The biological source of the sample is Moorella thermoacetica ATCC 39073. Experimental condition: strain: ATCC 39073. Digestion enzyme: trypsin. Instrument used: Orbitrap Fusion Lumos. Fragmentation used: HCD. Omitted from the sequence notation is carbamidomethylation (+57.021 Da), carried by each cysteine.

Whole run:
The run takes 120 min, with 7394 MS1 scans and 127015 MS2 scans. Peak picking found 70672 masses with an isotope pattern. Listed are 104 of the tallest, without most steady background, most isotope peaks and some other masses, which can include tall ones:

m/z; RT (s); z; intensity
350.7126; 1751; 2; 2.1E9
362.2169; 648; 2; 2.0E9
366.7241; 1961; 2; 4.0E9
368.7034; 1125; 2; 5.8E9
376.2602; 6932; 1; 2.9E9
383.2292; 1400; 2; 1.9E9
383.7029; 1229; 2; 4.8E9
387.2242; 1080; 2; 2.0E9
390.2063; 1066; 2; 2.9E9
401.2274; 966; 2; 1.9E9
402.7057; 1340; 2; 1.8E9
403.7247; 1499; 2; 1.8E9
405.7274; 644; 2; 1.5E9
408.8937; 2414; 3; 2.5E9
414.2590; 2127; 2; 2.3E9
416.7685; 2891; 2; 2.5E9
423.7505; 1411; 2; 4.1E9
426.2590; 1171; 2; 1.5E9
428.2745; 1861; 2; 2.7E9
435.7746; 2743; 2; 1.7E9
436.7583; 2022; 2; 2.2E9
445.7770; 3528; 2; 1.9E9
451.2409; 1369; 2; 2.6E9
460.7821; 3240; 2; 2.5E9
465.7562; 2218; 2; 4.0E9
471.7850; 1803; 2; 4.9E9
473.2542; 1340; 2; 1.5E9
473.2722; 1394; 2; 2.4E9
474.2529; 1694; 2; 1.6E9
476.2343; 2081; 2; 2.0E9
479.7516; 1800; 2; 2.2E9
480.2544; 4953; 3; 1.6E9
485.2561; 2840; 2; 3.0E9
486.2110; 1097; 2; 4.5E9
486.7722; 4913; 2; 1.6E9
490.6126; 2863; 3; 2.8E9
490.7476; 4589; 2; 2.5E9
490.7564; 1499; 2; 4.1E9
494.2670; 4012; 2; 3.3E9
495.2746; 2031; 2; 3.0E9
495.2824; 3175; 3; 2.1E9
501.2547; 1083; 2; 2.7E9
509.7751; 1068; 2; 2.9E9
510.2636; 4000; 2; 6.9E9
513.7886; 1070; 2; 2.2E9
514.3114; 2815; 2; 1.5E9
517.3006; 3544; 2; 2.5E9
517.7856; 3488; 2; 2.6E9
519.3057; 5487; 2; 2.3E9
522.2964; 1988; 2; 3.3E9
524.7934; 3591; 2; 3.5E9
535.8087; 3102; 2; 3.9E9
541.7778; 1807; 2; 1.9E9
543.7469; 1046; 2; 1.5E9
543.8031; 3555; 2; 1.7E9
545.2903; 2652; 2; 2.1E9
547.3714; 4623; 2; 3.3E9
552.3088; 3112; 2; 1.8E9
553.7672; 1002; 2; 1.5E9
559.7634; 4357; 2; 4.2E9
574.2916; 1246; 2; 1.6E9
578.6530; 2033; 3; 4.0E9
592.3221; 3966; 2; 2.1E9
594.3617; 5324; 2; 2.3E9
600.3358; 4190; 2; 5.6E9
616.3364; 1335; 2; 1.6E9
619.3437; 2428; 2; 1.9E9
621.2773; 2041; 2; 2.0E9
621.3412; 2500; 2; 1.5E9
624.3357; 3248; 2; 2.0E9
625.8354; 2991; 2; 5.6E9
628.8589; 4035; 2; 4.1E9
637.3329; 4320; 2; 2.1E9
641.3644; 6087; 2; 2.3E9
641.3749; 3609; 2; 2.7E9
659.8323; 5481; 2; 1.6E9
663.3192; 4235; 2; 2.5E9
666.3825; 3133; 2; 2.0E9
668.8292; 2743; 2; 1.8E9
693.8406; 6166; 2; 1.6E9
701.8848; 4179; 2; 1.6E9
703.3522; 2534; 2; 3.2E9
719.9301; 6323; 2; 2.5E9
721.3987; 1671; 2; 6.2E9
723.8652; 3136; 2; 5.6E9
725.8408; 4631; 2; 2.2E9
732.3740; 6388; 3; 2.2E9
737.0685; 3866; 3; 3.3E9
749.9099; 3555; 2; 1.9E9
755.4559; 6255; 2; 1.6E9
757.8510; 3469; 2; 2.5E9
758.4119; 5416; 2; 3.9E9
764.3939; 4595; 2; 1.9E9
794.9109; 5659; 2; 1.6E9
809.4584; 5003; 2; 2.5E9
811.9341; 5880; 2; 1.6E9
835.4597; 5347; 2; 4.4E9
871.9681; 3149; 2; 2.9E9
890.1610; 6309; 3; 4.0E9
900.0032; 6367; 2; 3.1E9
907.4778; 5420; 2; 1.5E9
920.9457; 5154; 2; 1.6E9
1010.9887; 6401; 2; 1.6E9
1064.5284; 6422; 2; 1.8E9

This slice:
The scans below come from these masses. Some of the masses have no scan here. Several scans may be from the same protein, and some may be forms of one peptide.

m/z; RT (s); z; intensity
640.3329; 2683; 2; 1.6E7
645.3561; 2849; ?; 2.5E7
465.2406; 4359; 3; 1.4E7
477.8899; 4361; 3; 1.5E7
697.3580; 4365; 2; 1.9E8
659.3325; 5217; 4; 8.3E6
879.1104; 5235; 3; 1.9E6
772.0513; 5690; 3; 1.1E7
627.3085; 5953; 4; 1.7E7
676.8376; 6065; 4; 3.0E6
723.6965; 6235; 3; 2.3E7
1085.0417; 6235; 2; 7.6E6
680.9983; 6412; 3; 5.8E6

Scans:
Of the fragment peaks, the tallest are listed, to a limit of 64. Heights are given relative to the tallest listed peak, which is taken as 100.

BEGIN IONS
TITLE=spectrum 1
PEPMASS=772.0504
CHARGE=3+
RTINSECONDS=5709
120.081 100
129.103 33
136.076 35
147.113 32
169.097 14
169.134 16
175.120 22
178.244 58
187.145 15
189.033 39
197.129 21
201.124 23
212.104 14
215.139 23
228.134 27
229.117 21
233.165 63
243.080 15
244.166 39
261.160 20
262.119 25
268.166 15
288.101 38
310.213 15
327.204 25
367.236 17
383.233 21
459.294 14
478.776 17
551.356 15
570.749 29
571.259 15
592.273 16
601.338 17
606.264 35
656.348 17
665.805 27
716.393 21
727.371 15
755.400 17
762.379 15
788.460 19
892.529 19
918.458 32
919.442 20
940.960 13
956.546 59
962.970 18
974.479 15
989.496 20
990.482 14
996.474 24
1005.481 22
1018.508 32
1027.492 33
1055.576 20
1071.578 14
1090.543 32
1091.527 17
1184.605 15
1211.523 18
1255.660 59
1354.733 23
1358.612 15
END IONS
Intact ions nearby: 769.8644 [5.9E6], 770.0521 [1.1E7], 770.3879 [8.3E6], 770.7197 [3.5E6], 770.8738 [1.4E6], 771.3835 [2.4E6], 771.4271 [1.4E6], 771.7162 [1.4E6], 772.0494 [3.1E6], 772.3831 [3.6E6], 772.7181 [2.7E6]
Annotation: none made
Peptide candidates: unassigned

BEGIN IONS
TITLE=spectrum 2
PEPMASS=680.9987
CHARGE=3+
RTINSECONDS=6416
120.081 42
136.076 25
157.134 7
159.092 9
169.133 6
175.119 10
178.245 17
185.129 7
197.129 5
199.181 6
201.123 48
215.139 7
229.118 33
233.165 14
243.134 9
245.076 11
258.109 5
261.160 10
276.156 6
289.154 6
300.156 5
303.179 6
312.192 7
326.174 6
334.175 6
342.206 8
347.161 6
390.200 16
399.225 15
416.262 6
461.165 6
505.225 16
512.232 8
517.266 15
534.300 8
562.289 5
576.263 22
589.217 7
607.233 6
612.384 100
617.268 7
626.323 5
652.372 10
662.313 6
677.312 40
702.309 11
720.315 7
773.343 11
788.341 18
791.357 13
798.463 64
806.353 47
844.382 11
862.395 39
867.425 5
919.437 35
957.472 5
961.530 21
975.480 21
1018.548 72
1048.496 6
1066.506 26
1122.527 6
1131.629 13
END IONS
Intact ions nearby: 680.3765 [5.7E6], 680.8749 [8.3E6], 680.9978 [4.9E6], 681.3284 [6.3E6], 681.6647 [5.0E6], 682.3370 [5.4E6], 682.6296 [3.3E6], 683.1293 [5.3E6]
Annotation: 276.16 (y2 +EK); 390.20 (y3 +N); 505.23 (y4 +D); 576.26 (y5 +A); 677.31 (y6 +T); 806.35 (y7 +E); 919.44 (y8 +L); 1066.51 (y9 +F); 607.23 (b5); 720.32 (b6 +I); 791.36 (b7 +A); 862.40 (b8 +A); 975.48 (b9 +I); 788.34 (y7-H2O); 1048.50 (y9-H2O); 461.17 (b4-H2O); 702.31 (b6-H2O); 773.34 (b7-H2O); 844.38 (b8-H2O); 957.47 (b9-H2O); 157.13 (internal-IA-CO); 185.13 (internal-IA); 215.14 (internal-LE-CO); 233.17 (internal-IF-CO); 243.13 (internal-LE); 258.11 (internal-EQ); 261.16 (internal-IF); 120.08 (F immonium); 136.08 (Y immonium)
Peptide candidates: {"EGYEQIAAIFLETADNEK": 0.99}
Source protein: Rubrerythrin (Moth_1286, Q2RIY9)
Probably mixed in: DLLGYWPVLAGR (2+), giving 175.12 (y1); 229.12 (b2); 303.18 (y3); 399.23 (b4); 416.26 (y4); 562.29 (b5); 612.38 (y6); 798.46 (y7); 961.53 (y8); 1018.55 (y9); 1131.63 (y10)

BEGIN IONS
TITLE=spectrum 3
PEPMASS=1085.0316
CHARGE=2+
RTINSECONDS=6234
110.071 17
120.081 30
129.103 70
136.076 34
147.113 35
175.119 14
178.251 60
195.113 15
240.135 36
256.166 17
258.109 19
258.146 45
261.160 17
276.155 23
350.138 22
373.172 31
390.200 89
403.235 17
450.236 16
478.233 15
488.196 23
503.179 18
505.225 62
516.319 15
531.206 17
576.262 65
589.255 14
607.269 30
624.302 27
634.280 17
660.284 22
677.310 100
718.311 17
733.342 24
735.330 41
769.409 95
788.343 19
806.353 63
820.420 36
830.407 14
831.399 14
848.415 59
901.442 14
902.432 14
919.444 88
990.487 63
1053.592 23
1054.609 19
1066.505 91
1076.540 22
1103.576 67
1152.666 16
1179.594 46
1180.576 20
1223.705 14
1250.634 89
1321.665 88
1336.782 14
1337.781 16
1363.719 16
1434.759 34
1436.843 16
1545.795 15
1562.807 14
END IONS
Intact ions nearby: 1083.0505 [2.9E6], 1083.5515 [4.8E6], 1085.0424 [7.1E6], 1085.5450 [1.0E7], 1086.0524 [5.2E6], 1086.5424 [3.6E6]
Relative to scan 2, this peptide measures about 128.07 Da heavier. Recurring here: scan 2's y2, y3, y4, y5, y6, y7 and y9. Moved by the same mass: that scan's b7 to 919.44 (b8 here), b8 to 990.49 (b9 here), b9 to 1103.58 (b10 here).
Annotation: 147.11 (y1 +K); 276.16 (y2 +E); 390.20 (y3 +N); 505.23 (y4 +D); 576.26 (y5 +A); 677.31 (y6 +T); 806.35 (y7 +E); 1066.51 (y9 +FL); 1179.59 (y10 +I); 1321.67 (y12 +AA); 1434.76 (y13 +I); 1562.81 (y14 +Q); 258.15 (b2 +KE); 478.23 (b4 +GY); 607.27 (b5 +E); 735.33 (b6 +Q); 848.42 (b7 +I); 919.44 (b8 +A); 990.49 (b9 +A); 1103.58 (b10 +I); 1250.63 (b11 +F); 1363.72 (b12 +L); 129.10 (y1-H2O); 373.17 (y3-NH3); 488.20 (y4-NH3); 660.28 (y6-NH3); 788.34 (y7-H2O); 1545.80 (y14-NH3); 240.14 (b2-H2O); 589.26 (b5-H2O); 718.31 (b6-NH3); 830.41 (b7-H2O); 831.40 (b7-NH3); 901.44 (b8-H2O); 902.43 (b8-NH3); 450.24 (a4); 820.42 (a7); 1076.54 (precursor-NH3^2); 256.17 (internal-IAA); 258.11 (internal-EQ); 261.16 (internal-IF); 350.14 (internal-EGY); 403.24 (internal-AAIF); 120.08 (F immonium); 136.08 (Y immonium)
Peptide candidates: {"KEGYEQIAAIFLETADNEK": 0.90}
Source protein: Rubrerythrin (Moth_1286, Q2RIY9)

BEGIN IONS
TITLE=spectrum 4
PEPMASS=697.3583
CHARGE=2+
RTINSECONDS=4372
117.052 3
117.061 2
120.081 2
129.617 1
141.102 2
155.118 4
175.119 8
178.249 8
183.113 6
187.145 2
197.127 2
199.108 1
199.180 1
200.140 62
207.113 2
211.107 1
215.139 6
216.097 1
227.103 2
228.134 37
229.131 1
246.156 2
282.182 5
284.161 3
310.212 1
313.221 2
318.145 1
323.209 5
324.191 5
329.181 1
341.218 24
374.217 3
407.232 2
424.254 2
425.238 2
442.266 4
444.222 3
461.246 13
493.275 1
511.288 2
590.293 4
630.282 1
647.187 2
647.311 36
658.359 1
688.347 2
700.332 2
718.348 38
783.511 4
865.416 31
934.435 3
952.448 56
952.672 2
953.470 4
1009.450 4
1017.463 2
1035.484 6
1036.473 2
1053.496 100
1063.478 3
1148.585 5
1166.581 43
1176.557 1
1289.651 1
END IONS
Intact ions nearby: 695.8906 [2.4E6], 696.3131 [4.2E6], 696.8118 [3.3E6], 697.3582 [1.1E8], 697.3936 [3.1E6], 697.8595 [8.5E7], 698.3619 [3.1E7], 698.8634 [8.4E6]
Annotation: 175.12 (y1 +R); 246.16 (y2 +A); 374.22 (y3 +Q); 461.25 (y4 +S); 590.29 (y5 +E); 647.31 (y6 +G); 718.35 (y7 +A); 865.42 (y8 +F); 952.45 (y9 +S); 1053.50 (y10 +T); 1166.58 (y11 +L); 228.13 (b2 +NL); 341.22 (b3 +L); 442.27 (b4 +T); 229.13 (y2-NH3); 444.22 (y4-NH3); 630.28 (y6-NH3); 700.33 (y7-H2O); 934.44 (y9-H2O); 1035.48 (y10-H2O); 1036.47 (y10-NH3); 211.11 (b2-NH3); 323.21 (b3-H2O); 324.19 (b3-NH3); 424.25 (b4-H2O); 425.24 (b4-NH3); 511.29 (b5-H2O); 658.36 (b6-H2O); 200.14 (a2); 313.22 (a3); 688.35 (precursor-H2O^2); 187.15 (internal-LT-CO); 197.13 (internal-LT-H2O); 215.14 (internal-LT); 216.10 (internal-SQ); 120.08 (F immonium)
Peptide candidates: {"NLLTSFAGESQAR": 0.99}
Source protein: Rubrerythrin (Moth_1286, Q2RIY9)

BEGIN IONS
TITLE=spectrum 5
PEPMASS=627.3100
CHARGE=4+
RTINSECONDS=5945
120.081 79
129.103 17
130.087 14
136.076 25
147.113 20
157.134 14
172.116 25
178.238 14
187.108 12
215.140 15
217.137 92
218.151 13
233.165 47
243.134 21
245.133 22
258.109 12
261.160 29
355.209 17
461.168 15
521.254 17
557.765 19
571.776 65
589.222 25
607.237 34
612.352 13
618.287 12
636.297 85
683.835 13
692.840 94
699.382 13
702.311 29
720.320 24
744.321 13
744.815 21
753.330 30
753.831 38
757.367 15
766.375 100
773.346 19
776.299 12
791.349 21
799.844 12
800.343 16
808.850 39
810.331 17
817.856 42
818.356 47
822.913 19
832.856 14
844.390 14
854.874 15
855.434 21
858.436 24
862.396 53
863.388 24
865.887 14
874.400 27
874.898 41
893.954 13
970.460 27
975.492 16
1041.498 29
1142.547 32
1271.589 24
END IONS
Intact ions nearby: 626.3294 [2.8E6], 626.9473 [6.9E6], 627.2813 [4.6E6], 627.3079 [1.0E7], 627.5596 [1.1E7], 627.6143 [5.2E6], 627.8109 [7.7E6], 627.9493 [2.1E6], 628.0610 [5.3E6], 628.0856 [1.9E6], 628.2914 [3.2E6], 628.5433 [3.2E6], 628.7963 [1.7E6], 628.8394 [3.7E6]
Relative to scan 2, the neutral mass is about 465.24 Da heavier. The peaks in common include that scan's b5, b6 and b8. Shifted by that mass: scan 2's y3 to 855.43 (y7 here), y4 to 970.46 (y8 here), y5 to 1041.50 (y9 here), y6 to 1142.55 (y10 here), y7 to 1271.59 (y11 here).
Annotation: 147.11 (y1 +K); 218.15 (y2 +A); 355.21 (y3 +H); 612.35 (y5 +KE); 855.43 (y7 +NE); 970.46 (y8 +D); 1041.50 (y9 +A); 521.25 (y9^2); 1142.55 (y10 +T); 571.78 (y10^2); 1271.59 (y11 +E); 636.30 (y11^2); 692.84 (y12^2 +L); 766.38 (y13^2 +F); 822.91 (y14^2 +I); 858.44 (y15^2 +A); 893.95 (y16^2 +A); 607.24 (b5); 720.32 (b6 +I); 862.40 (b8 +AA); 129.10 (y1-H2O); 130.09 (y1-NH3); 683.84 (y12-H2O^2); 757.37 (y13-H2O^2); 461.17 (b4-H2O); 589.22 (b5-H2O); 702.31 (b6-H2O); 773.35 (b7-H2O); 844.39 (b8-H2O); 215.14 (internal-LE-CO); 233.17 (internal-IF-CO); 243.13 (internal-LE); 258.11 (internal-EQ); 261.16 (internal-IF); 120.08 (F immonium); 136.08 (Y immonium)
Peptide candidates: {"EGYEQIAAIFLETADNEKEHAK": 0.99}
Source protein: Rubrerythrin (Moth_1286, Q2RIY9)

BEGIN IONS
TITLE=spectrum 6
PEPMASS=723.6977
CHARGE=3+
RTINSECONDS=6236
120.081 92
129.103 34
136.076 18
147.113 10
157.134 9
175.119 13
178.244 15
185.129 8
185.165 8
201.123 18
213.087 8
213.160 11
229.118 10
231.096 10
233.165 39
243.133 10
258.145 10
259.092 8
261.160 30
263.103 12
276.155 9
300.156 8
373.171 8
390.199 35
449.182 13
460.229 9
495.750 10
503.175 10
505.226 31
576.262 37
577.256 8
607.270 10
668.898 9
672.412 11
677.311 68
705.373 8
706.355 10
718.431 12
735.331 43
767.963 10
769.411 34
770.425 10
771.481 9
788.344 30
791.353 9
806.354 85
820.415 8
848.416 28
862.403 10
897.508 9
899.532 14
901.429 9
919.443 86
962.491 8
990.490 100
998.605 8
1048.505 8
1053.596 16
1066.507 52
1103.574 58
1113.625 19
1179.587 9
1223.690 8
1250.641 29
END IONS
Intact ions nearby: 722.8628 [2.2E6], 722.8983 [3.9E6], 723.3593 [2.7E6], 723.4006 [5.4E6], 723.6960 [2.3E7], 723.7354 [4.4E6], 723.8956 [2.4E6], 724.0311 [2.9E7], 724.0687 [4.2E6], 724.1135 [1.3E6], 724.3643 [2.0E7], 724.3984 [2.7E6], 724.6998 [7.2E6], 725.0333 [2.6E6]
The same neutral mass as scan 3, in a different charge state and at about the same time. Shared peaks include that scan's y2, y3, y4, y5, y6, y7, y9 and y10.
Annotation: 147.11 (y1 +K); 276.16 (y2 +E); 390.20 (y3 +N); 505.23 (y4 +D); 576.26 (y5 +A); 677.31 (y6 +T); 806.35 (y7 +E); 1066.51 (y9 +FL); 1179.59 (y10 +I); 258.15 (b2 +KE); 607.27 (b5 +GYE); 735.33 (b6 +Q); 848.42 (b7 +I); 460.23 (b8^2 +A); 990.49 (b9 +A); 495.75 (b9^2); 1103.57 (b10 +I); 1250.64 (b11 +F); 129.10 (y1-H2O); 373.17 (y3-NH3); 788.34 (y7-H2O); 1048.51 (y9-H2O); 820.42 (a7); 962.49 (a9); 157.13 (internal-IA-CO); 185.13 (internal-IA); 213.09 (internal-ET-H2O); 231.10 (internal-ET); 233.17 (internal-IF-CO); 243.13 (internal-LE); 261.16 (internal-IF); 120.08 (F immonium); 136.08 (Y immonium)
Peptide candidates: {"KEGYEQIAAIFLETADNEK": 0.99}
Source protein: Rubrerythrin (Moth_1286, Q2RIY9)
Probably mixed in: FWDVQVSISLPR (2+), giving 175.12 (y1); 449.18 (b3); 899.53 (y8); 998.61 (y9); 1113.63 (y10)

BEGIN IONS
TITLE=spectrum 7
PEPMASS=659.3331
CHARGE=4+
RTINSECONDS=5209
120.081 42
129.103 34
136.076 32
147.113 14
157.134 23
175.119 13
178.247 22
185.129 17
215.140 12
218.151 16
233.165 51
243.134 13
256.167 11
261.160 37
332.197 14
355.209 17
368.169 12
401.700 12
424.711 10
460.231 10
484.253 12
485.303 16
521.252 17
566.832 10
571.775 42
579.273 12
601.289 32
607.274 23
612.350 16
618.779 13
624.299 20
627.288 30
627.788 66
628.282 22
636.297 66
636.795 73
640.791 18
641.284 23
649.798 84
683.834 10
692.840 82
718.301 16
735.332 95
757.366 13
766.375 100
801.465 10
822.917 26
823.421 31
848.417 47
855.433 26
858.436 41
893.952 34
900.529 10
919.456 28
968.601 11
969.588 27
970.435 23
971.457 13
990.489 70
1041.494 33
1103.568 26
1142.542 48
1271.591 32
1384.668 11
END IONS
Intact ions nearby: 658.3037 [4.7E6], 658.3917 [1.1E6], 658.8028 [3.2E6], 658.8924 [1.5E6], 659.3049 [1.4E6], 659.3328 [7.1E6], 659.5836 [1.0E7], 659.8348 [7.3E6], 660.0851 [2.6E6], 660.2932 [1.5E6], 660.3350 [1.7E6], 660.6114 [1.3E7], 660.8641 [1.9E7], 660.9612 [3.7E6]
Against scan 5, the neutral mass is about 128.09 Da heavier. The peaks in common include scan 5's y10^2, y11, y11^2, y12^2, y13^2, y14^2, y15^2 and y16^2. Moved by the same mass: that scan's b5 to 735.33 (b6 here), b6 to 848.42 (b7 here), b8 to 990.49 (b9 here).
Annotation: 147.11 (y1 +K); 218.15 (y2 +A); 355.21 (y3 +H); 484.25 (y4 +E); 612.35 (y5 +K); 855.43 (y7 +NE); 1041.49 (y9 +AD); 521.25 (y9^2); 1142.54 (y10 +T); 571.78 (y10^2); 1271.59 (y11 +E); 636.30 (y11^2); 1384.67 (y12 +L); 692.84 (y12^2); 766.38 (y13^2 +F); 822.92 (y14^2 +I); 858.44 (y15^2 +A); 893.95 (y16^2 +A); 607.27 (b5); 735.33 (b6 +Q); 368.17 (b6^2); 848.42 (b7 +I); 424.71 (b7^2); 919.46 (b8 +A); 460.23 (b8^2); 990.49 (b9 +A); 1103.57 (b10 +I); 129.10 (y1-H2O); 627.29 (y11-H2O^2); 627.79 (y11-NH3^2); 683.83 (y12-H2O^2); 757.37 (y13-H2O^2); 718.30 (b6-NH3); 157.13 (internal-IA-CO); 185.13 (internal-IA); 215.14 (internal-LE-CO); 233.17 (internal-IF-CO); 243.13 (internal-LE); 256.17 (internal-IAA); 261.16 (internal-IF); 332.20 (internal-AIF); 120.08 (F immonium); 136.08 (Y immonium); 636.80 (y11^2 iso1); 823.42 (y14^2 iso1)
Peptide candidates: {"KEGYEQIAAIFLETADNEKEHAK": 0.99}
Source protein: Rubrerythrin (Moth_1286, Q2RIY9)

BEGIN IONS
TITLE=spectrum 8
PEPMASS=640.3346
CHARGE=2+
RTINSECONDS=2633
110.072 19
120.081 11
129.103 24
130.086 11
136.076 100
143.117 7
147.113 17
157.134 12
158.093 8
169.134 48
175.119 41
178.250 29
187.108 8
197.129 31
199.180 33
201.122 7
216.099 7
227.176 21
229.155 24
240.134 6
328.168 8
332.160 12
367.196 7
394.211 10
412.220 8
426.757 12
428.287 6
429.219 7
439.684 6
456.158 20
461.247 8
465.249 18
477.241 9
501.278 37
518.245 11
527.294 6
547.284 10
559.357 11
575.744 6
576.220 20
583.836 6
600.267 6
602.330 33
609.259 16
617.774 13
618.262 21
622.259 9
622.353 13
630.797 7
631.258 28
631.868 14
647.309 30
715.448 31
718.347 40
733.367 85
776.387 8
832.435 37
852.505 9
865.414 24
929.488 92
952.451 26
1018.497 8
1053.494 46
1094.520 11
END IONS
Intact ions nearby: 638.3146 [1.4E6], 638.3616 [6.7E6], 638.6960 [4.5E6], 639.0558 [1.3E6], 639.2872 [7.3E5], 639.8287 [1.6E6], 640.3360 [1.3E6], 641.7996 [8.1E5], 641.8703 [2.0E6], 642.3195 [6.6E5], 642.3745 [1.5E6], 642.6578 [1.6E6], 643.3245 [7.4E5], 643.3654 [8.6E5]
Against scan 4, this peptide measures about 114.05 Da lighter. Shared peaks include scan 4's y1, y4, y6, y7, y8, y9 and y10. Moved by the same mass: that scan's b3 to 227.18 (b2 here).
Annotation: 175.12 (y1 +R); 461.25 (y4 +SQA); 647.31 (y6 +GE); 718.35 (y7 +A); 865.41 (y8 +F); 952.45 (y9 +S); 1053.49 (y10 +T); 227.18 (b2 +LL); 158.09 (y1-NH3); 518.25 (y10-H2O^2); 199.18 (a2); 120.08 (F immonium)
Peptide candidates: {"LLTSFAGESQAR": 0.99}
Source protein: Rubrerythrin (Moth_1286, Q2RIY9)
Probably mixed in: VSYPVMTPSAAR (2+), giving 187.11 (b2); 501.28 (y5); 733.37 (y7); 832.44 (y8); 929.49 (y9)

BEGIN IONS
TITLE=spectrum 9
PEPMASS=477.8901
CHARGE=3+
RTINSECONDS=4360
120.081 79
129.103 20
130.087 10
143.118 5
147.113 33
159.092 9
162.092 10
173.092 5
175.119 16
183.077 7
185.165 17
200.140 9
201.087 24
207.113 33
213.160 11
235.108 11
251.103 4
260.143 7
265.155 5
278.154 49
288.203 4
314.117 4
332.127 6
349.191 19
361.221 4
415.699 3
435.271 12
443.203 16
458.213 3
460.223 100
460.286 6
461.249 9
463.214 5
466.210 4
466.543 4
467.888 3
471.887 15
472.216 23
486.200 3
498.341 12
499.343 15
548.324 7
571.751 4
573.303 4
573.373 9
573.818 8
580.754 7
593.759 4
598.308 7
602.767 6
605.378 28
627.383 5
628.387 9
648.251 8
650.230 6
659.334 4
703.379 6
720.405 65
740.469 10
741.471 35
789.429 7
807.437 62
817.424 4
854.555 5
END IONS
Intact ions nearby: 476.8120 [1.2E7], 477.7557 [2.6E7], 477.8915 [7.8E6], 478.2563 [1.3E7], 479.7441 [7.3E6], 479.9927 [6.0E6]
Annotation: none made
Peptide candidates: unknown

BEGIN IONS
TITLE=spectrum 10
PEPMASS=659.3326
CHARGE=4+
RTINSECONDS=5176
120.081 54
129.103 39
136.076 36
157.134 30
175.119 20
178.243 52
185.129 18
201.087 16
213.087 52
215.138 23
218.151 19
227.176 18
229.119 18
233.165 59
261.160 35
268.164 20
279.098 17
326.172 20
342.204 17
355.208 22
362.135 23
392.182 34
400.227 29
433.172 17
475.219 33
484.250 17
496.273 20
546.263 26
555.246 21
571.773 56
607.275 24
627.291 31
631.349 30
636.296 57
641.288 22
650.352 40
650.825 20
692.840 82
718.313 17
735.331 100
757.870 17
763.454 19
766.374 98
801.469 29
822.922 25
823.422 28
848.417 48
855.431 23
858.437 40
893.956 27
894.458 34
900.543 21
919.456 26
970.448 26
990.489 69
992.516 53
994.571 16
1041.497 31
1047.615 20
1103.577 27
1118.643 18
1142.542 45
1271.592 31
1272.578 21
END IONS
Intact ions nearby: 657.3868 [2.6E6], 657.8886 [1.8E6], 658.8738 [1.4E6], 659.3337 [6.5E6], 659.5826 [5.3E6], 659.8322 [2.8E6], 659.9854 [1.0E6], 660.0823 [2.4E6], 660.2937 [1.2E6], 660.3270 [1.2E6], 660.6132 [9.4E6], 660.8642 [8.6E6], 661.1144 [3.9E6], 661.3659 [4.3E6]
Same precursor as scan 7. The peaks in common include that scan's y10^2, y11, y11^2, y12^2, y13^2, y14^2, y15^2 and y16^2.
Annotation: 218.15 (y2 +AK); 355.21 (y3 +H); 484.25 (y4 +E); 855.43 (y7 +NEK); 970.45 (y8 +D); 1041.50 (y9 +A); 1142.54 (y10 +T); 571.77 (y10^2); 1271.59 (y11 +E); 636.30 (y11^2); 692.84 (y12^2 +L); 766.37 (y13^2 +F); 822.92 (y14^2 +I); 858.44 (y15^2 +A); 893.96 (y16^2 +A); 607.28 (b5); 735.33 (b6 +Q); 848.42 (b7 +I); 919.46 (b8 +A); 990.49 (b9 +A); 1103.58 (b10 +I); 129.10 (y1-H2O); 627.29 (y11-H2O^2); 757.87 (y13-NH3^2); 718.31 (b6-NH3); 157.13 (internal-IA-CO); 185.13 (internal-IA); 233.17 (internal-IF-CO); 261.16 (internal-IF); 120.08 (F immonium); 136.08 (Y immonium); 823.42 (y14^2 iso1); 894.46 (y16^2 iso1)
Peptide candidates: {"KEGYEQIAAIFLETADNEKEHAK": 0.99}
Source protein: Rubrerythrin (Moth_1286, Q2RIY9)

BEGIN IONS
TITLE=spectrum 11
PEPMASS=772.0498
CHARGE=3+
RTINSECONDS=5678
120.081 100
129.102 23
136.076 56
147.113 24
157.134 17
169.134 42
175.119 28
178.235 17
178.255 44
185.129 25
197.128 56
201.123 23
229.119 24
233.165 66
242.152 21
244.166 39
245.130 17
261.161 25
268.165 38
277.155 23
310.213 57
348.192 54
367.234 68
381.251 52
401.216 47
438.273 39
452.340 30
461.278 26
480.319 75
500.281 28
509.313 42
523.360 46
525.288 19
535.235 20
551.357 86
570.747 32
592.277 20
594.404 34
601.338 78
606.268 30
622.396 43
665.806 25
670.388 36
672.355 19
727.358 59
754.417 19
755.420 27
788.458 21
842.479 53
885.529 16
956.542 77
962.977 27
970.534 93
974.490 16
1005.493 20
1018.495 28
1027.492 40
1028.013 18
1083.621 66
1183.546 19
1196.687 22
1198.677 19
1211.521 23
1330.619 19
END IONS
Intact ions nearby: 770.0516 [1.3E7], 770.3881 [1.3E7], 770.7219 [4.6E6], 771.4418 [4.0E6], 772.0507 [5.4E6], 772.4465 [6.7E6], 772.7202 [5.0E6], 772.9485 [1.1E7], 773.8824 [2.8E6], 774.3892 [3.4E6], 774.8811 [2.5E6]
Annotation: none made
Peptide candidates: unidentified

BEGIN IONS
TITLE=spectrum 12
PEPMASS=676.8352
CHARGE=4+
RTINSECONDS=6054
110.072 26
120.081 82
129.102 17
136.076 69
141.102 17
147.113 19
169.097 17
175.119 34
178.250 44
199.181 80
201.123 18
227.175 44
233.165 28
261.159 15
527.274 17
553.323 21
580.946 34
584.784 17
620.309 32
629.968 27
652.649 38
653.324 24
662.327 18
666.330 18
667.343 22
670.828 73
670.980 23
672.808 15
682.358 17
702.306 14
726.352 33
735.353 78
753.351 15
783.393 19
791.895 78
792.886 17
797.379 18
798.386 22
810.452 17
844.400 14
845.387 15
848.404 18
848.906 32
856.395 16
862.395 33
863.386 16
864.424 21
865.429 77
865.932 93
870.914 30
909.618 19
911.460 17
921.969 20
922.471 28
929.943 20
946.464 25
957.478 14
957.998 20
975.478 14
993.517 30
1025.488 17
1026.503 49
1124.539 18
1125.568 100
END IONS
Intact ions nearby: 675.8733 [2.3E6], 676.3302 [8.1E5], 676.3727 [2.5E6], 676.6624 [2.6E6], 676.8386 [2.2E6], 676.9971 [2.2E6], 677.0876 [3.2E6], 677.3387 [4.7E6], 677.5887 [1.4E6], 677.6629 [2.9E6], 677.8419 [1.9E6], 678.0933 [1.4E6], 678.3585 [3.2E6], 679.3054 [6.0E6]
Against scan 5, this peptide measures about 198.10 Da heavier. Recurring here: scan 5's b8. Shifted by that mass, divided by the ion's charge: scan 5's y3 to 553.32 (y4 here), y5 to 810.45 (y6 here), y9^2 to 620.31 (y10^2 here), y10^2 to 670.83 (y11^2 here), y11^2 to 735.35 (y12^2 here).
Annotation: 175.12 (y1 +R); 553.32 (y4 +HAK(ac)); 682.36 (y5 +E); 810.45 (y6 +K); 527.27 (y8^2 +NE); 584.78 (y9^2 +D); 620.31 (y10^2 +A); 670.83 (y11^2 +T); 735.35 (y12^2 +E); 791.90 (y13^2 +L); 865.43 (y14^2 +F); 921.97 (y15^2 +I); 957.48 (y16^2 +A); 862.40 (b8); 975.48 (b9 +I); 922.47 (y7-NH3); 726.35 (y12-H2O^2); 702.31 (b6-H2O); 233.17 (internal-IF-CO); 261.16 (internal-IF); 110.07 (H immonium); 120.08 (F immonium); 136.08 (Y immonium); 865.93 (y14^2 iso1)
Peptide candidates: {"EGYEQIAAIFLETADNEKEHAK(ac)R": 0.85}
Source protein: Rubrerythrin (Moth_1286, Q2RIY9)

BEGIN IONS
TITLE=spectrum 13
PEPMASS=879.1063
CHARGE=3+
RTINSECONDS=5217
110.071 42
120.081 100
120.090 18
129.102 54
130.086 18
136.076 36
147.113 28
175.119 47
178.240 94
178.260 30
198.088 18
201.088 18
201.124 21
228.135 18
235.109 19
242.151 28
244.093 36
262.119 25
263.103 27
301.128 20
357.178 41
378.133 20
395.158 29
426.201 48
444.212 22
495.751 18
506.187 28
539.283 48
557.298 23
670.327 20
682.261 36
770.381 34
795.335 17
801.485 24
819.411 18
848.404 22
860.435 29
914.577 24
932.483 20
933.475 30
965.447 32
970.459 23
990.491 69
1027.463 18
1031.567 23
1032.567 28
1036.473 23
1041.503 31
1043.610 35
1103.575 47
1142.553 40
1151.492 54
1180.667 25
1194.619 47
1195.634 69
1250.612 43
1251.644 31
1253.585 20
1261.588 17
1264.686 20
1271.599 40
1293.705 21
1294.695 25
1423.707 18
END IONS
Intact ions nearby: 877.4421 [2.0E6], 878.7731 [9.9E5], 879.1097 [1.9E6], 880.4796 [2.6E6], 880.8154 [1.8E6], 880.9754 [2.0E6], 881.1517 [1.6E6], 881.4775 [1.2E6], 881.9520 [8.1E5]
Annotation: 147.11 (y1 +K); 970.46 (y8); 1041.50 (y9 +A); 1142.55 (y10 +T); 1271.60 (y11 +E); 1253.59 (y22^2); 848.40 (b7); 990.49 (b9 +AA); 495.75 (b9^2); 1103.58 (b10 +I); 129.10 (y1-H2O); 130.09 (y1-NH3); 201.12 (y2-NH3); 110.07 (H immonium); 120.08 (F immonium); 136.08 (Y immonium)
Peptide candidates: {"KEGYEQIAAIFLETADNEKEHAK via the M+1 peak": 0.90}
Source protein: Rubrerythrin (Moth_1286, Q2RIY9)

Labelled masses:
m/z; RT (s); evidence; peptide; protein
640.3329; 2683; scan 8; LLTSFAGESQAR; Rubrerythrin (Q2RIY9)
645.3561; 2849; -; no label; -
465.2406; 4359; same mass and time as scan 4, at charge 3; NLLTSFAGESQAR; Rubrerythrin (Q2RIY9)
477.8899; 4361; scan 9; no label; -
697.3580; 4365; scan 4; NLLTSFAGESQAR; Rubrerythrin (Q2RIY9)
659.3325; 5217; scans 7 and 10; KEGYEQIAAIFLETADNEKEHAK; Rubrerythrin (Q2RIY9)
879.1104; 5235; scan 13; KEGYEQIAAIFLETADNEKEHAK via the M+1 peak; Rubrerythrin (Q2RIY9)
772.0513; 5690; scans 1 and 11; no label; -
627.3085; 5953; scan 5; EGYEQIAAIFLETADNEKEHAK; Rubrerythrin (Q2RIY9)
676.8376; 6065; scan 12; EGYEQIAAIFLETADNEKEHAK(ac)R; Rubrerythrin (Q2RIY9)
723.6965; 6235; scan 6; KEGYEQIAAIFLETADNEK; Rubrerythrin (Q2RIY9)
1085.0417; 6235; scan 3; KEGYEQIAAIFLETADNEK; Rubrerythrin (Q2RIY9)
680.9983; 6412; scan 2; EGYEQIAAIFLETADNEK; Rubrerythrin (Q2RIY9)

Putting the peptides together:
- Scans 2, 3, 4, 5, 6, 7, 8, 10, 12 and 13: 7 peptides of Rubrerythrin (Moth_1286, Q2RIY9). These scans cover residues 12-24 and 36-59 of its 191 residues.